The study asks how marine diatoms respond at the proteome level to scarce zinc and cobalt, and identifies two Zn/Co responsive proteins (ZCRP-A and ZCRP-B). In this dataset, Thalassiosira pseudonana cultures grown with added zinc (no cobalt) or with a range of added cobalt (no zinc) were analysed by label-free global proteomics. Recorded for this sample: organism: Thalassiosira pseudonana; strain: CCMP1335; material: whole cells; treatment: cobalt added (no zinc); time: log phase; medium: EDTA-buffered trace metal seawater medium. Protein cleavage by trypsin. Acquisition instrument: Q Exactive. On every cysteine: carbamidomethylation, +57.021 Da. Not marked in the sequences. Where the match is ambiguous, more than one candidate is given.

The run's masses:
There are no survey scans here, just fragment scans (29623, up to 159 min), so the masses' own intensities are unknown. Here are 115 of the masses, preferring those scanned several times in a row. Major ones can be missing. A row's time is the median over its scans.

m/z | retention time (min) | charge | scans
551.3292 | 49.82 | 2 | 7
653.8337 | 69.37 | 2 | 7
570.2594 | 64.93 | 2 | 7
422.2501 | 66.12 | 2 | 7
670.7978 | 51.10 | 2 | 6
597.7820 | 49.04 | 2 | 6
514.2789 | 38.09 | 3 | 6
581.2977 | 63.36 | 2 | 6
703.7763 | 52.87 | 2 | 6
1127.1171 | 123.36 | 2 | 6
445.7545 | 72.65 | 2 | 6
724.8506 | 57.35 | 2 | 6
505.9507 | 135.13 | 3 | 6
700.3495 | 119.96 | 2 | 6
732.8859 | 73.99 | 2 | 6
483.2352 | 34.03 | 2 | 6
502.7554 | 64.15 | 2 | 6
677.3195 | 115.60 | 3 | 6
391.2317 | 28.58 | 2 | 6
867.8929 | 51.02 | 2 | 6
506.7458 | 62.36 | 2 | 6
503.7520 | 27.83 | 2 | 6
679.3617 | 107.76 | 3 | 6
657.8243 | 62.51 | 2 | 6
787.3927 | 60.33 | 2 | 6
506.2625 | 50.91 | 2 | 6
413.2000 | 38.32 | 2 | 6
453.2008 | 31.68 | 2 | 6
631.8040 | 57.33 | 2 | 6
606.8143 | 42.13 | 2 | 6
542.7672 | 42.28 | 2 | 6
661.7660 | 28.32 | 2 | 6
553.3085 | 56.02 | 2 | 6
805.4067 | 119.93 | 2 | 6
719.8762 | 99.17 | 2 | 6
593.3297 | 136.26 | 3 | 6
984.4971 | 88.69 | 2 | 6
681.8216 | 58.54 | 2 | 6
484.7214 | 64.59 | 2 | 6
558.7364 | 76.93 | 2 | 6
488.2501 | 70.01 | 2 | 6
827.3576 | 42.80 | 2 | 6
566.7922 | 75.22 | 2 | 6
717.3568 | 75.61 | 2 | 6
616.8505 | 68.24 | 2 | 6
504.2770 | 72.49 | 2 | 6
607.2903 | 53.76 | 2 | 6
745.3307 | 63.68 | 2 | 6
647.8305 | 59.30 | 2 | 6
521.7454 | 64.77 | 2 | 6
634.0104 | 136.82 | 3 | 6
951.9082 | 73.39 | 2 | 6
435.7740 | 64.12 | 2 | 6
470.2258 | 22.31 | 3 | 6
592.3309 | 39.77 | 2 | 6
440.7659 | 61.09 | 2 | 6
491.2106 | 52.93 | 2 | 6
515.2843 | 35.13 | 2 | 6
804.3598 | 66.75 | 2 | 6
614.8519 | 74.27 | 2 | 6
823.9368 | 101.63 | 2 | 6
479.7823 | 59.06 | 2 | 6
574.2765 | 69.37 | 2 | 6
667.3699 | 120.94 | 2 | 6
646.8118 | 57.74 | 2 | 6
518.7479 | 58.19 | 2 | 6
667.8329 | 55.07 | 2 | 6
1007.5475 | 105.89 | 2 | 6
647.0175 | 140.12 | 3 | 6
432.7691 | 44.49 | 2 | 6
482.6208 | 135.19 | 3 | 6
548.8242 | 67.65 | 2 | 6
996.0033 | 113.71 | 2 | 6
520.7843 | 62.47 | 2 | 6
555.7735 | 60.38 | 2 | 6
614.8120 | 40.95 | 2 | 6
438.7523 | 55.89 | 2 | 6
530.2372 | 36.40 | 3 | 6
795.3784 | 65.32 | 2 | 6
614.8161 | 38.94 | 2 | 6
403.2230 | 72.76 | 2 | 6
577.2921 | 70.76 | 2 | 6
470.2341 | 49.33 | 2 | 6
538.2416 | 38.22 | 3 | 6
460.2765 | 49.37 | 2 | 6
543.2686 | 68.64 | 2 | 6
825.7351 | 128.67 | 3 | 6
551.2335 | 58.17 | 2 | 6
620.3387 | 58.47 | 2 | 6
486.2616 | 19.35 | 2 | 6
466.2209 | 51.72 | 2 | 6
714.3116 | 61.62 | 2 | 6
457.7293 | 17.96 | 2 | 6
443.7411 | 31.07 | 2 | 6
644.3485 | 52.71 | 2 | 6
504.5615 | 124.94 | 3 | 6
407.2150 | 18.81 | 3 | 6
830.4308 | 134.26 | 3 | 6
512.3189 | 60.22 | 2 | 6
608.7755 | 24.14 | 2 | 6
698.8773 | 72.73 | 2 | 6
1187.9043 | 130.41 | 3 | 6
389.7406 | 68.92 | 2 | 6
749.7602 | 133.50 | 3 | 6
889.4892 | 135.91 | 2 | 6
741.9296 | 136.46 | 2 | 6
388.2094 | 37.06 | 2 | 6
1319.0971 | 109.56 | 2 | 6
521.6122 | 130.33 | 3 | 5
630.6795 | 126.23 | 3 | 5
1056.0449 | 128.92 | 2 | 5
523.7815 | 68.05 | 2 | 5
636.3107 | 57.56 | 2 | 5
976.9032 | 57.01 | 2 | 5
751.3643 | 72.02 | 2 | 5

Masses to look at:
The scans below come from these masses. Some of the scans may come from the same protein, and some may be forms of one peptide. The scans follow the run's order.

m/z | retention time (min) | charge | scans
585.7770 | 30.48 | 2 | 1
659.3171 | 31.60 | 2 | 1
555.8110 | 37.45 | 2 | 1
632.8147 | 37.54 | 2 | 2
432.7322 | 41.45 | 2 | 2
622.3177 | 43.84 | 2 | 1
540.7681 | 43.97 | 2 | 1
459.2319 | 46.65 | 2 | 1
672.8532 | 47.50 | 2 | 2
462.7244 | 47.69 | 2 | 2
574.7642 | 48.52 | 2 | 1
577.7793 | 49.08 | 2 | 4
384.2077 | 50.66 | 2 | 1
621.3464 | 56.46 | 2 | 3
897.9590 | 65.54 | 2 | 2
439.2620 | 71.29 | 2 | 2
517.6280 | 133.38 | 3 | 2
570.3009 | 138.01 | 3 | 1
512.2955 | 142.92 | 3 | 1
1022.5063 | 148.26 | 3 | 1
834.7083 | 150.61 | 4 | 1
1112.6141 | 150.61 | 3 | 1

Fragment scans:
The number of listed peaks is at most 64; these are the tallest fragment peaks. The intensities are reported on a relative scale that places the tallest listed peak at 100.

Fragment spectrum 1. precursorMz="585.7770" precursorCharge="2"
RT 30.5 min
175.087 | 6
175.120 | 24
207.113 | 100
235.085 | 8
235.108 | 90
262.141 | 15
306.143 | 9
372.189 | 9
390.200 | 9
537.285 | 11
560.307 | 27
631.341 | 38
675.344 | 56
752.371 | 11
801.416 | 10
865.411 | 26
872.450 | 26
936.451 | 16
Assignments:
207.113 → a2
235.108 → b2
262.141 → y2
306.143 → b3
372.189 → y3-H2O
390.200 → y3
560.307 → y5
631.341 → y6
801.416 → y8-CH4SO
865.411 → y8
872.450 → y9-CH4SO
936.451 → y9
Best candidate: YAASM(ox)AGLQDK
ID confidence: near certain
Source protein: Mitofilin (THAPSDRAFT_11175, B8LD99, Thalassiosira pseudonana)

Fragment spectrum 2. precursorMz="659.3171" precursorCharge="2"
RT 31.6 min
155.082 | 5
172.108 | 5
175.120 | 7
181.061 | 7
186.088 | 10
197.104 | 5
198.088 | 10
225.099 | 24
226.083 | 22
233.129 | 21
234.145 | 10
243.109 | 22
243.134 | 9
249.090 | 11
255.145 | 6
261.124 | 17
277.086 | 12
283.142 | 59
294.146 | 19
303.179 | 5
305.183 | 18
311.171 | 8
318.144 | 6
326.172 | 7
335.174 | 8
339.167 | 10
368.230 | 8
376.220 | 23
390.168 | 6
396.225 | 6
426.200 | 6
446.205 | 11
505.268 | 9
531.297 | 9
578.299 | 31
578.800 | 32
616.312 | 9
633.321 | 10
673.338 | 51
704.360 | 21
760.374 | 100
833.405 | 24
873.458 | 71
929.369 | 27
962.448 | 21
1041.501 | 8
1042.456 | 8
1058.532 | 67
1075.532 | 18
Assignments:
225.099 → b2-H2O
226.083 → b2-NH3
234.145 → y2
243.109 → b2
305.183 → y3
339.167 → b3-NH3
376.220 → y4
505.268 → y5
633.321 → y6
704.360 → y7
833.405 → y8
962.448 → y9
1075.532 → y10
Best candidate: QNLEEAQEAASK
ID confidence: near certain
Source protein: Mitofilin (THAPSDRAFT_11175, B8LD99, Thalassiosira pseudonana)

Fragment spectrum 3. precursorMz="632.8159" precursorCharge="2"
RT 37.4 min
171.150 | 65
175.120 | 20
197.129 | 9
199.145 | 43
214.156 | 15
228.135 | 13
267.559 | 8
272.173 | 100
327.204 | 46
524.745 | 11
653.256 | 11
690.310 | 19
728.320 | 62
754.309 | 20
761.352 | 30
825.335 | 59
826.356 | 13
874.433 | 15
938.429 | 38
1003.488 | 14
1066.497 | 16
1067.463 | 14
Assignments:
171.150 → a2
175.120 → y1
199.145 → b2
228.135 → VQ internal
327.204 → b3
524.745 → y9-H2O^2
653.256 → y5
690.310 → y6-CH4SO
754.309 → y6
761.352 → y7-CH4SO
874.433 → y8-CH4SO
938.429 → y8
1066.497 → y9
Best candidate: VVQLATEM(ox)SDR
ID confidence: near certain
Source protein: Mitofilin (THAPSDRAFT_11175, B8LD99, Thalassiosira pseudonana)

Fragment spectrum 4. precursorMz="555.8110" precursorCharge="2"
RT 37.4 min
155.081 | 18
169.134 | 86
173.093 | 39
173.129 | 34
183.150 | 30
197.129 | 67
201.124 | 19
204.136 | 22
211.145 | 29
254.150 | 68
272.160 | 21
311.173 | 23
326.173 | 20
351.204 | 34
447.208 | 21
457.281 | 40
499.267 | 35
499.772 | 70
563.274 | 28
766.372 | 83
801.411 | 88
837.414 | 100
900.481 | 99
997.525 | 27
Assignments:
183.150 → a2
211.145 → b2
311.173 → PNV internal
326.173 → PVE internal
457.281 → y4
499.267 → y9^2
801.411 → y7
900.481 → y8
997.525 → y9
Best candidate: LPVEQSPNVK
ID confidence: very likely
Source protein: Phytase-like domain-containing protein (THAPSDRAFT_24418, B8C9Y4, Thalassiosira pseudonana)

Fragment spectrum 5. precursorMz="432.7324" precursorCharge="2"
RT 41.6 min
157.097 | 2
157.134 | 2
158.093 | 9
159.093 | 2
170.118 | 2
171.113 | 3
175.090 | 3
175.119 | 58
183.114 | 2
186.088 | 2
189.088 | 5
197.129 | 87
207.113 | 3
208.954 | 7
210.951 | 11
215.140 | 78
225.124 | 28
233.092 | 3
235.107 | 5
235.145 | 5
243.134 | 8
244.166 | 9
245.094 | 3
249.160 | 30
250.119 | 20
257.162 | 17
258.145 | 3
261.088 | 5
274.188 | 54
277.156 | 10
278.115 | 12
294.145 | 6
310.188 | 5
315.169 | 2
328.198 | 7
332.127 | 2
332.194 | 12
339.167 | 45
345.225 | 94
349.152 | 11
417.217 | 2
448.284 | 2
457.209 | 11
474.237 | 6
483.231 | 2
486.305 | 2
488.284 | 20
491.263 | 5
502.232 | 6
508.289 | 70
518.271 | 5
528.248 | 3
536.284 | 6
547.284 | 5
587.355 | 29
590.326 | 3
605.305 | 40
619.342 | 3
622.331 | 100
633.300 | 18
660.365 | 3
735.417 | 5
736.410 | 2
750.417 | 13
Assignments:
158.093 → y1-NH3
171.113 → AV internal
175.119 → y1
207.113 → YA-CO internal
215.140 → a2
225.124 → b2-H2O
235.107 → YA internal
243.134 → b2
250.119 → NY-CO internal
257.162 → y2-NH3
274.188 → y2
278.115 → NY internal
328.198 → y3-NH3
339.167 → b3-H2O
345.225 → y3
349.152 → NYA internal
491.263 → y4-NH3
502.232 → b4-H2O
508.289 → y4
605.305 → y5-NH3
622.331 → y5
735.417 → y6
Best candidate: ELNYAVR
ID confidence: near certain
Source protein: Transmembrane 9 superfamily member (THAPSDRAFT_268775, B8C0G7, Thalassiosira pseudonana)

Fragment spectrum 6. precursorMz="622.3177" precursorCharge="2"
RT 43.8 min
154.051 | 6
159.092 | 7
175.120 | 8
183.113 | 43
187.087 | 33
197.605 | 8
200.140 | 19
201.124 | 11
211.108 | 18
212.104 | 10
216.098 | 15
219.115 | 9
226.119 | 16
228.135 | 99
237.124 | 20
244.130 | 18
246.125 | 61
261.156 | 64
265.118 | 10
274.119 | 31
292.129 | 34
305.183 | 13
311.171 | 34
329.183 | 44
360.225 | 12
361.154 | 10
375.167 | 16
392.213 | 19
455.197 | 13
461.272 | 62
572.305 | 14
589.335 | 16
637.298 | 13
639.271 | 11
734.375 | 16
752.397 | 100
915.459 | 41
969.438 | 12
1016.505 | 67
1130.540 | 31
Assignments:
183.113 → TV-H2O internal
200.140 → a2
201.124 → TV internal
211.108 → b2-NH3
216.098 → NT internal
228.135 → b2
237.124 → TY-CO internal
244.130 → y2-NH3
261.156 → y2
265.118 → TY internal
292.129 → YQ internal
311.171 → b3-H2O
329.183 → b3
360.225 → y3
455.197 → YYQ internal
461.272 → y4
572.305 → y5-NH3
589.335 → y5
637.298 → b5-H2O
752.397 → y6
915.459 → y7
1016.505 → y8
1130.540 → y9
Best candidate: INTYYQTVNK
ID confidence: near certain
Source protein: Mitofilin (THAPSDRAFT_11175, B8LD99, Thalassiosira pseudonana)

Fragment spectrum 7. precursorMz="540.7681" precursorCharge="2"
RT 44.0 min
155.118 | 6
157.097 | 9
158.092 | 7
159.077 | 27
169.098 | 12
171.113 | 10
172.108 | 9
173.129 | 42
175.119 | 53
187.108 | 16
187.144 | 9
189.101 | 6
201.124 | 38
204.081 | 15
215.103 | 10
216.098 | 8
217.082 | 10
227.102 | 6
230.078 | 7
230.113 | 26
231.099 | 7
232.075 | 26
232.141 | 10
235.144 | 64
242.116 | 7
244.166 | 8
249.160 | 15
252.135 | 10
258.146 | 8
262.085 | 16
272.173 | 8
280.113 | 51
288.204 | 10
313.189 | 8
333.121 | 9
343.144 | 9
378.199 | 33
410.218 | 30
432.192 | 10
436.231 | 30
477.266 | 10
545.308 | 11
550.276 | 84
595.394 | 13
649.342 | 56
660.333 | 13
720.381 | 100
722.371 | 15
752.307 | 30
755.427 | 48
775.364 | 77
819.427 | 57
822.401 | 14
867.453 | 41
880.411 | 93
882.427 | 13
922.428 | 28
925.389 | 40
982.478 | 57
Assignments:
158.092 → y1-NH3
173.129 → a2
175.119 → y1
201.124 → b2
232.141 → y2
333.121 → TCA internal
343.144 → b3-H2O
432.192 → b4
436.231 → y4
550.276 → y5
649.342 → y6
720.381 → y7
880.411 → y8
Best candidate: VTCAVNGFGR
ID confidence: near certain
Source protein: Glyceraldehyde-3-phosphate dehydrogenase (GAPD2, B8C783, Thalassiosira pseudonana)
Probably co-isolated: CFDDEQIR, 2+, precursor 541.73. Ions: y2 288.204, y4 545.308, y5 660.333, y6 775.364, y7 922.428

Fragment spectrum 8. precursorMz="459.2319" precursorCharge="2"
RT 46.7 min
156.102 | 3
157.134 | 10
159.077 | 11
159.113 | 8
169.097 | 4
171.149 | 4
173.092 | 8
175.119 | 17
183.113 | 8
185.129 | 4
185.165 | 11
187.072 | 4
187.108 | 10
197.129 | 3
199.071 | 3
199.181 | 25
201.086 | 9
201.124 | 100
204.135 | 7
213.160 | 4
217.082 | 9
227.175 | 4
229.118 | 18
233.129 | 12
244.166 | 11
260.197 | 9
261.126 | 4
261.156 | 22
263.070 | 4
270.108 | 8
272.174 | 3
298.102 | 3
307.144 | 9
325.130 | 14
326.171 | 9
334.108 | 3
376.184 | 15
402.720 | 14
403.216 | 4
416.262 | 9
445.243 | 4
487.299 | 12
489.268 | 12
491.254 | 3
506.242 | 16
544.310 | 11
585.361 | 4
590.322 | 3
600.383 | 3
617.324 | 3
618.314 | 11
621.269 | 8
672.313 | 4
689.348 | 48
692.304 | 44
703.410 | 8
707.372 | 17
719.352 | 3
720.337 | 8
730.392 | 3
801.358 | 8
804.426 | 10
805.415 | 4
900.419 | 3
Assignments:
187.108 → y2-NH3
201.124 → a2
204.135 → y2
229.118 → b2
261.156 → y3
376.184 → y4
489.268 → y5
618.314 → y6
689.348 → y7
Best candidate: DIAELDGGK
ID confidence: near certain
Source protein: UBC core domain-containing protein (THAPSDRAFT_21129, B8BTH6, Thalassiosira pseudonana)

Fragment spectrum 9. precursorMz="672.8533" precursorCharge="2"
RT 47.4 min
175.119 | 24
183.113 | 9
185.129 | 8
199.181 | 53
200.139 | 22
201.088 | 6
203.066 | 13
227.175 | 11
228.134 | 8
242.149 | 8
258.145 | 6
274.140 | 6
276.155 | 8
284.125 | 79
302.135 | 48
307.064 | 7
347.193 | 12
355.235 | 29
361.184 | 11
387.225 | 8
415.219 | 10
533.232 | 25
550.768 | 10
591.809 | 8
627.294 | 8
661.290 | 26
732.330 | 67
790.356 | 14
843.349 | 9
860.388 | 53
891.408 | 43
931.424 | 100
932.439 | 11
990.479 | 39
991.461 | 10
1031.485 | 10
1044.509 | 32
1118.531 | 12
Assignments:
199.181 → a2
227.175 → b2
258.145 → y2-H2O
276.155 → y2
347.193 → y3
355.235 → b3
550.768 → y10-H2O^2
790.356 → y7
891.408 → y8
990.479 → y9
1118.531 → y10
Best candidate: LIQVTNEAEAEK
ID confidence: near certain
Source protein: Band 7 domain-containing protein (THAPSDRAFT_32022, B8BUQ9, Thalassiosira pseudonana)

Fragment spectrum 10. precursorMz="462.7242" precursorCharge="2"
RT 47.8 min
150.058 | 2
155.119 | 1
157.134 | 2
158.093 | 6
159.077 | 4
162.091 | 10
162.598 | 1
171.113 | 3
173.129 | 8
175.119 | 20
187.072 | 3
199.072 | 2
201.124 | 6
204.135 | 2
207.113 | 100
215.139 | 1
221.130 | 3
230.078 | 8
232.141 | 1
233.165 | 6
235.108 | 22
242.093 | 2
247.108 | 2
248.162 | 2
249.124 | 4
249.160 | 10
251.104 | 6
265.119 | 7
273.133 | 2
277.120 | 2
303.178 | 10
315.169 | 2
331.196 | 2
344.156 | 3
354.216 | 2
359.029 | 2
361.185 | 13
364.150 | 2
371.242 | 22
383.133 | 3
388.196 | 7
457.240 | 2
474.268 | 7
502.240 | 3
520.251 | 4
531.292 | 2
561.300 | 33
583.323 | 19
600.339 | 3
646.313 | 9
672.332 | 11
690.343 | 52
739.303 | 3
Assignments:
158.093 → y1-NH3
159.077 → GE-CO internal
171.113 → LG internal
173.129 → SL-CO internal
175.119 → y1
187.072 → GE internal
201.124 → SL internal
207.113 → a2
235.108 → b2
249.124 → FE-CO internal
277.120 → FE internal
344.156 → y3-NH3
361.185 → y3
364.150 → b3
457.240 → y4-NH3
474.268 → y4
561.300 → y5
672.332 → y6-H2O
690.343 → y6
Best candidate: SFESLGER
ID confidence: near certain
Source protein: Uncharacterized protein (THAPSDRAFT_33578, B8C184, Thalassiosira pseudonana)

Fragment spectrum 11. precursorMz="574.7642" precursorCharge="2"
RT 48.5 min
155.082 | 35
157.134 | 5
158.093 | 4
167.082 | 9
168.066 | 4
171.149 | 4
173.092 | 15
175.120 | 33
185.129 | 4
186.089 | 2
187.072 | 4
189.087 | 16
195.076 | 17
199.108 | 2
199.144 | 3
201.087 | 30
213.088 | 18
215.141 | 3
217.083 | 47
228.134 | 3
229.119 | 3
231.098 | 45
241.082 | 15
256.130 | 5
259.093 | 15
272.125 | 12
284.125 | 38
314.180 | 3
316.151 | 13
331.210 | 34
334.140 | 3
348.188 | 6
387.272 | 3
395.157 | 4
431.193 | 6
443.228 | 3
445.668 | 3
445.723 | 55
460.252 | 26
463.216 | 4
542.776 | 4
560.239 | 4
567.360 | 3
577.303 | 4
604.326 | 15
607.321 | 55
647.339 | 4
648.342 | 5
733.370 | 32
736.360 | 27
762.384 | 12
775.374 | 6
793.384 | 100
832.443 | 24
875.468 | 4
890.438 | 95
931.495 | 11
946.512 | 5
Assignments:
155.082 → PG internal
158.093 → y1-NH3
175.120 → y1
187.072 → GE internal
231.098 → a2
241.082 → b2-H2O
259.093 → b2
284.125 → EPG internal
314.180 → y3-NH3
331.210 → y3
334.140 → GEF internal
395.157 → b4-H2O
431.193 → PGEF internal
443.228 → y4-NH3
445.723 → y8^2
460.252 → y4
560.239 → PGEFE internal
607.321 → y5
736.360 → y6
775.374 → y7-H2O
793.384 → y7
890.438 → y8
Best candidate: EEPGEFEGVR
ID confidence: near certain
Source protein: Transmembrane 9 superfamily member (THAPSDRAFT_268775, B8C0G7, Thalassiosira pseudonana)

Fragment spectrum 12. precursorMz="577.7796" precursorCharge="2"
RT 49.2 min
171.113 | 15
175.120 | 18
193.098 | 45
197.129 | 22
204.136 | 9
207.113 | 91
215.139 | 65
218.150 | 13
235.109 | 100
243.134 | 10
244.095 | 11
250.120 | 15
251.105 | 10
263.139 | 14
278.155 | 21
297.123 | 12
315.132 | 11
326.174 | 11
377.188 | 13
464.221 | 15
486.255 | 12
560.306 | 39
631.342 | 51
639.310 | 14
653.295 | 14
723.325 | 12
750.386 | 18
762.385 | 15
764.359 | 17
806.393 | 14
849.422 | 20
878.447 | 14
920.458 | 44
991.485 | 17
Against scan 1, this peptide measures about 15.99 Da lighter. Recurring here: scan 1's b2, y5 and y6. Moved by the same mass: that scan's y8 to 849.422, y9 to 920.458.
Assignments:
171.113 → GL internal
207.113 → a2
235.109 → b2
244.095 → QD internal
486.255 → y4-NH3
560.306 → y5
631.342 → y6
762.385 → y7
849.422 → y8
920.458 → y9
991.485 → y10
Best candidate: YAASMAGLQDK
ID confidence: near certain
Source protein: Mitofilin (THAPSDRAFT_11175, B8LD99, Thalassiosira pseudonana)

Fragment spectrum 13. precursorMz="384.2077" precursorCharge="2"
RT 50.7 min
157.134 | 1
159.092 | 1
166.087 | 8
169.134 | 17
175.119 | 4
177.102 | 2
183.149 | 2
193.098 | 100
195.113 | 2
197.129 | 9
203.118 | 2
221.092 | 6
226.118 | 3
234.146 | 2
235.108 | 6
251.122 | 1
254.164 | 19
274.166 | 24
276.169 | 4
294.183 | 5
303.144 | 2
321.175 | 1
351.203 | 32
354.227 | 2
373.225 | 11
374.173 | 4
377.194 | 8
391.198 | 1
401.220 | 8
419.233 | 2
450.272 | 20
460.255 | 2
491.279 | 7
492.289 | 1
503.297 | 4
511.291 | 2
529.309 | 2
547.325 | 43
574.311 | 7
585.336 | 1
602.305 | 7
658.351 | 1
Assignments:
169.134 → PV-CO internal
193.098 → a2
197.129 → PV internal
221.092 → b2
274.166 → y5^2
276.169 → y2-H2O
294.183 → y2
351.203 → y3
401.220 → PVGF internal
450.272 → y4
547.325 → y5
Best candidate: GYPVGFK
ID confidence: very likely
Source protein: Transmembrane 9 superfamily member (THAPSDRAFT_268775, B8C0G7, Thalassiosira pseudonana)

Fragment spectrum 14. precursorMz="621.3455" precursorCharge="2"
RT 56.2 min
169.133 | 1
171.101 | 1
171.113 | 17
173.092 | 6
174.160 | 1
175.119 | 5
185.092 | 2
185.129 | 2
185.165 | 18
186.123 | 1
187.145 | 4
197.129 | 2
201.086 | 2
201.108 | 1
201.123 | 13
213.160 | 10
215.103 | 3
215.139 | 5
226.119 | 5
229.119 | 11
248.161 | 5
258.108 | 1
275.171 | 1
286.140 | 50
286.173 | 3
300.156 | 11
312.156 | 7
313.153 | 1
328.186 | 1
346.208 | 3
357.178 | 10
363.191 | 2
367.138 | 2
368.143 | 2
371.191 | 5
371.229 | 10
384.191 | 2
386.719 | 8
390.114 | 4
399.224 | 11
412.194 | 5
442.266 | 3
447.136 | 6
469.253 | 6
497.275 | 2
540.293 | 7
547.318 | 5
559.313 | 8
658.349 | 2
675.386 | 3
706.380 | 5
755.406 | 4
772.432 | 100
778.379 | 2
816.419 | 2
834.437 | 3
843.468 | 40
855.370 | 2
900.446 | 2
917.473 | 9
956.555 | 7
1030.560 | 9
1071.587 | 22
Assignments:
171.113 → b2
175.119 → y1
185.129 → IA internal
187.145 → IT-CO internal
197.129 → IT-H2O internal
201.123 → DI-CO internal
215.103 → VD internal
215.139 → IT internal
226.119 → PQ internal
229.119 → DI internal
286.140 → b3
300.156 → DIA internal
313.153 → PQS internal
328.186 → VDI internal
371.229 → a4
384.191 → APQS internal
386.719 → y7^2
399.224 → b4
497.275 → PQSAI internal
547.318 → y5
658.349 → y6-NH3
675.386 → y6
755.406 → y7-NH3
772.432 → y7
843.468 → y8
956.555 → y9
1071.587 → y10
Best candidate: AVDIAPQSAITR
ID confidence: near certain
Source protein: Band 7 domain-containing protein (THAPSDRAFT_32022, B8BUQ9, Thalassiosira pseudonana)

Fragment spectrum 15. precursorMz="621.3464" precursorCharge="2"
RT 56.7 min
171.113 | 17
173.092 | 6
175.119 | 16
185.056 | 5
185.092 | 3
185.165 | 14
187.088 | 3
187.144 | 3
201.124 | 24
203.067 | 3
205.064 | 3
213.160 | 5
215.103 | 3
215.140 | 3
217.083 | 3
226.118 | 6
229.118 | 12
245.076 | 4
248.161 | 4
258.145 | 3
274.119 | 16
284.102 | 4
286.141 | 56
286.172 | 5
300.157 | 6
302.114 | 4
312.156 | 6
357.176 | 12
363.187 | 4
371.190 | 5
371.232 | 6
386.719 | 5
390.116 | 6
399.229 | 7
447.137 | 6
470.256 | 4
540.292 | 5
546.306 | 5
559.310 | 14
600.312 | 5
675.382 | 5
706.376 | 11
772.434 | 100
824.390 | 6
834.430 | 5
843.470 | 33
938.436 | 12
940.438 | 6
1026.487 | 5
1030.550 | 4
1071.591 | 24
The same precursor as scan 14. The peaks in common include scan 14's b3, b4, y1, y6, y7, y7^2, y8 and y10.
Assignments:
171.113 → b2
175.119 → y1
187.144 → IT-CO internal
201.124 → DI-CO internal
215.103 → VD internal
215.140 → IT internal
226.118 → PQ internal
229.118 → DI internal
258.145 → a3
286.141 → b3
300.157 → DIA internal
371.232 → a4
386.719 → y7^2
399.229 → b4
470.256 → b5
675.382 → y6
772.434 → y7
843.470 → y8
1071.591 → y10
Best candidate: AVDIAPQSAITR
ID confidence: near certain
Source protein: Band 7 domain-containing protein (THAPSDRAFT_32022, B8BUQ9, Thalassiosira pseudonana)

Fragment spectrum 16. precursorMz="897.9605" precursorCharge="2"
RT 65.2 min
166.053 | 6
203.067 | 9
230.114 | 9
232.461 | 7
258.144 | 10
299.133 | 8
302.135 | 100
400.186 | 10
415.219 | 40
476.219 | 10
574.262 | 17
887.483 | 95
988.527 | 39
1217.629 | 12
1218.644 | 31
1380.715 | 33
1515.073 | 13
Assignments:
203.067 → b2
230.114 → TQ internal
258.144 → y2-H2O
299.133 → PGGS internal
302.135 → b3
400.186 → PGGST internal
415.219 → b4
887.483 → y9
988.527 → y10
1217.629 → y12
1380.715 → y13
Best candidate: SDVIYTQTPGGSTVLEK
ID confidence: very likely
Source protein: Ornithine cyclodeaminase (THAPSDRAFT_260953, B8BQZ0, Thalassiosira pseudonana)

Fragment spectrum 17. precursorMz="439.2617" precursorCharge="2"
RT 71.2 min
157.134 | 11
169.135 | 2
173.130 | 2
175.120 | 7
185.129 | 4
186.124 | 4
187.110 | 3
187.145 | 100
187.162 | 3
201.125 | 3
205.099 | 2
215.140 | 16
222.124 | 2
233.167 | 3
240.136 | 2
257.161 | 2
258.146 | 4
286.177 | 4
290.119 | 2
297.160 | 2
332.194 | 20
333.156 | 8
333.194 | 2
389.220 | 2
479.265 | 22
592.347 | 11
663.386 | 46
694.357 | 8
Assignments:
157.134 → IA-CO internal
185.129 → IA internal
187.145 → a2
205.099 → FG internal
215.140 → b2
240.136 → y4^2
257.161 → y2-H2O
258.146 → y2-NH3
286.177 → b3
332.194 → y3
333.156 → FGQ internal
389.220 → ALFG internal
479.265 → y4
592.347 → y5
663.386 → y6
Best candidate: TIALFGQK
ID confidence: near certain
Source protein: dihydrolipoyllysine-residue succinyltransferase (THAPSDRAFT_36971, B8CAK5, Thalassiosira pseudonana)

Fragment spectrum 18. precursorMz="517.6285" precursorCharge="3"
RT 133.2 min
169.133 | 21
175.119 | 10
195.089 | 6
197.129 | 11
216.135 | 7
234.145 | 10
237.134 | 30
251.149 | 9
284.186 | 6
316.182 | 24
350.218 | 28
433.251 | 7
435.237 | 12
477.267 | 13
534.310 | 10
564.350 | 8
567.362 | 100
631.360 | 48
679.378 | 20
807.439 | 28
Assignments:
169.133 → PV-CO internal
175.119 → y1
197.129 → PV internal
237.134 → b2
251.149 → HL internal
284.186 → y5-CH4SO^2
316.182 → y5^2
350.218 → b3
433.251 → b4-H2O
435.237 → y3
534.310 → y4
564.350 → b5
567.362 → y5-CH4SO
631.360 → y5
679.378 → b6
807.439 → b7
Best candidate: VHLTLDQLPVLM(ox)R
ID confidence: near certain
Source protein: Transmembrane 9 superfamily member (THAPSDRAFT_268775, B8C0G7, Thalassiosira pseudonana)

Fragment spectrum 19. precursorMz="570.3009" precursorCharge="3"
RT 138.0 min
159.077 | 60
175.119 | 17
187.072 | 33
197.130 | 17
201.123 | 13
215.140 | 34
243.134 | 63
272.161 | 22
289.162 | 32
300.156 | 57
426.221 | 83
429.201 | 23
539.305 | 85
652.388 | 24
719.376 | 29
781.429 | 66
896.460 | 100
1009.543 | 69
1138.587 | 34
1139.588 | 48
Assignments:
159.077 → b2
175.119 → y1
187.072 → GE internal
215.140 → EL-CO internal
243.134 → EL internal
272.161 → b3
289.162 → y2
300.156 → IGE internal
426.221 → y3
429.201 → GELE internal
539.305 → y4
652.388 → y5
719.376 → y12^2
781.429 → y6
896.460 → y7
1009.543 → y8
1138.587 → y9
Best candidate: SAIGELELDEILHNR
ID confidence: near certain
Source protein: Band 7 domain-containing protein (THAPSDRAFT_32022, B8BUQ9, Thalassiosira pseudonana)

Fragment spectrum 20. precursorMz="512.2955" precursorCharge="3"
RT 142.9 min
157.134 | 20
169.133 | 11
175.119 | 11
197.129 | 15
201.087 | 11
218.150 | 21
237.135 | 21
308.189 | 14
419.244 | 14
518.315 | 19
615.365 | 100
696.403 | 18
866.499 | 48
Compared with scan 18, the neutral mass is about 16.00 Da lighter. Shared peaks include scan 18's b2 and y1. Moved by the same mass, divided by the ion's charge: that scan's y3 to 419.244, y4 to 518.315, y5 to 615.365, y5^2 to 308.189.
Assignments:
169.133 → PV-CO internal
175.119 → y1
197.129 → PV internal
237.135 → b2
308.189 → y5^2
419.244 → y3
518.315 → y4
615.365 → y5
Best candidate: VHLTLDQLPVLMR
ID confidence: very likely
Source protein: Transmembrane 9 superfamily member (THAPSDRAFT_268775, B8C0G7, Thalassiosira pseudonana)

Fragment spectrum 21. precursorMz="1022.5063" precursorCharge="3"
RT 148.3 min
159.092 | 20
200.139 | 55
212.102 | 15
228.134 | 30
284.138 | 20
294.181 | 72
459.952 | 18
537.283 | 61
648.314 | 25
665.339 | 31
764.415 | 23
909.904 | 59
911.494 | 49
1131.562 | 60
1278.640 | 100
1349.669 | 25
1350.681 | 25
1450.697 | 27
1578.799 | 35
Assignments:
159.092 → imm(W)
200.139 → a2
228.134 → b2
294.181 → y2
537.283 → y4
648.314 → y5-NH3
665.339 → y5
764.415 → y6
911.494 → y7
1131.562 → y9
1278.640 → y10
1349.669 → y11
1350.681 → y11 isotope
1450.697 → y12
1578.799 → y14
Best candidate: QVVAEEGAM(ox)ALTTGLGATAFGYFVQGWFK
ID confidence: very likely
Source protein: Phosphate transport protein (PTP1, B8BVT0, Thalassiosira pseudonana)

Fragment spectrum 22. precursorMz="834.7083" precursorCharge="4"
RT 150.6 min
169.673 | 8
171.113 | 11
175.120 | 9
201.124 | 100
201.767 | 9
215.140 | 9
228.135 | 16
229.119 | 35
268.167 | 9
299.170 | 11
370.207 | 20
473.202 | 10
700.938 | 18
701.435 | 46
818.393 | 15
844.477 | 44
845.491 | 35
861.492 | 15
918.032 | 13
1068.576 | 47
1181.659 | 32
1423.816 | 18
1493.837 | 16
Assignments:
171.113 → LG internal
201.124 → a2
215.140 → TL internal
228.135 → NL internal
229.119 → b2
299.170 → AGVA internal
818.393 → b8
844.477 → y8
1068.576 → y10
1181.659 → y11
1423.816 → y30^2
1493.837 → y15
Best candidate: DLSSSTNLGISLASGVIAGVAAAVISHPADTLLSK
ID confidence: toss-up
Source protein: Phosphate transport protein (PTP1, B8BVT0, Thalassiosira pseudonana), if the peptide is right

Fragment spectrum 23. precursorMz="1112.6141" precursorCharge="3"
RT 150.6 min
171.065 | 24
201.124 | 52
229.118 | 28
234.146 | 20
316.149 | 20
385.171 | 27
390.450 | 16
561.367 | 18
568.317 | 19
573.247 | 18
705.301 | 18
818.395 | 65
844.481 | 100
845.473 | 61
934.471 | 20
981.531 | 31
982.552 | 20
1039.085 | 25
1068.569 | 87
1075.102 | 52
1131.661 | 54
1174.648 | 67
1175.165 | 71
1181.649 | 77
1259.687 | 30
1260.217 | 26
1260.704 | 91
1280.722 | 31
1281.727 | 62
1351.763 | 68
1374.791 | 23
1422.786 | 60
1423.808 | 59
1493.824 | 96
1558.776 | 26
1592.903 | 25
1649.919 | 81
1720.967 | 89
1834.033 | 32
Assignments:
201.124 → a2
229.118 → b2
234.146 → y2
316.149 → b3
385.171 → b4-H2O
561.367 → y5
573.247 → b6-H2O
705.301 → b7
818.395 → b8
844.481 → y8
981.531 → y9
1039.085 → y22^2
1068.569 → y10
1174.648 → y25^2
1181.649 → y11
1280.722 → y12
1351.763 → y13
1422.786 → y14
1423.808 → y30^2
1493.824 → y15
1592.903 → y16
1649.919 → y17
1720.967 → y18
1834.033 → y19
Best candidate: DLSSSTNLGISLASGVIAGVAAAVISHPADTLLSK
ID confidence: very likely
Source protein: Phosphate transport protein (PTP1, B8BVT0, Thalassiosira pseudonana)

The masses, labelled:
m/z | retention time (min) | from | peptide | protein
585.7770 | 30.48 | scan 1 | YAASM(ox)AGLQDK | Mitofilin (B8LD99)
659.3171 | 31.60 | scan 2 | QNLEEAQEAASK | Mitofilin (B8LD99)
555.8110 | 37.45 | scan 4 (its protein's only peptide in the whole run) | LPVEQSPNVK | Phytase-like domain-containing protein (B8C9Y4) (rests on one peptide)
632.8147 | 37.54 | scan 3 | VVQLATEM(ox)SDR | Mitofilin (B8LD99)
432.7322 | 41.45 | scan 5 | ELNYAVR | Transmembrane 9 superfamily member (B8C0G7)
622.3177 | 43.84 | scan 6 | INTYYQTVNK | Mitofilin (B8LD99)
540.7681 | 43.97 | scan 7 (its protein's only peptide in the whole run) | VTCAVNGFGR | GAPD2 (rests on one peptide)
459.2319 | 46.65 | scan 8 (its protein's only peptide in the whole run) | DIAELDGGK | UBC core domain-containing protein (B8BTH6) (rests on one peptide)
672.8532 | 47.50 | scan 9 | LIQVTNEAEAEK | Band 7 domain-containing protein (B8BUQ9)
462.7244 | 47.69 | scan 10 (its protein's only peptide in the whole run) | SFESLGER | Uncharacterized protein (B8C184) (rests on one peptide)
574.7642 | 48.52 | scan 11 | EEPGEFEGVR | Transmembrane 9 superfamily member (B8C0G7)
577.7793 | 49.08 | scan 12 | YAASMAGLQDK | Mitofilin (B8LD99)
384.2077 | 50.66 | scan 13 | GYPVGFK | Transmembrane 9 superfamily member (B8C0G7)
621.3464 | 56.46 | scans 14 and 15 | AVDIAPQSAITR | Band 7 domain-containing protein (B8BUQ9)
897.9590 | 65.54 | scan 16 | SDVIYTQTPGGSTVLEK | Ornithine cyclodeaminase (B8BQZ0)
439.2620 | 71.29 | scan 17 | TIALFGQK | dihydrolipoyllysine-residue succinyltransferase (B8CAK5)
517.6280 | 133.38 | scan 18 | VHLTLDQLPVLM(ox)R | Transmembrane 9 superfamily member (B8C0G7)
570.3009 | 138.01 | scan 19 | SAIGELELDEILHNR | Band 7 domain-containing protein (B8BUQ9)
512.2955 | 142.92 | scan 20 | VHLTLDQLPVLMR | Transmembrane 9 superfamily member (B8C0G7)
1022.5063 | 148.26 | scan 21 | QVVAEEGAM(ox)ALTTGLGATAFGYFVQGWFK | PTP1
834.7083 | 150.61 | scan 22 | DLSSSTNLGISLASGVIAGVAAAVISHPADTLLSK (uncertain) | PTP1, if the peptide is right
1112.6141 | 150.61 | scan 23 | DLSSSTNLGISLASGVIAGVAAAVISHPADTLLSK | PTP1

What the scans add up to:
- Scans 1, 2, 3, 6 and 12: 4 peptides of Mitofilin (THAPSDRAFT_11175, B8LD99, Thalassiosira pseudonana). These scans cover residues 209-218, 223-234, 305-315 and 435-445 of its 648 residues.
- Scans 5, 11, 13, 18 and 20: 4 peptides of Transmembrane 9 superfamily member (THAPSDRAFT_268775, B8C0G7, Thalassiosira pseudonana). These scans cover residues 97-109, 112-125 and 152-161 of its 614 residues.
- Scans 9, 14, 15 and 19: 3 peptides of Band 7 domain-containing protein (THAPSDRAFT_32022, B8BUQ9, Thalassiosira pseudonana). These scans cover residues 46-57, 99-113 and 196-207 of its 302 residues.
- Scans 21 and 23: 2 peptides of Phosphate transport protein (PTP1, B8BVT0, Thalassiosira pseudonana). These scans cover residues 49-77 and 195-229 of its 301 residues. Scan 22 may belong here too.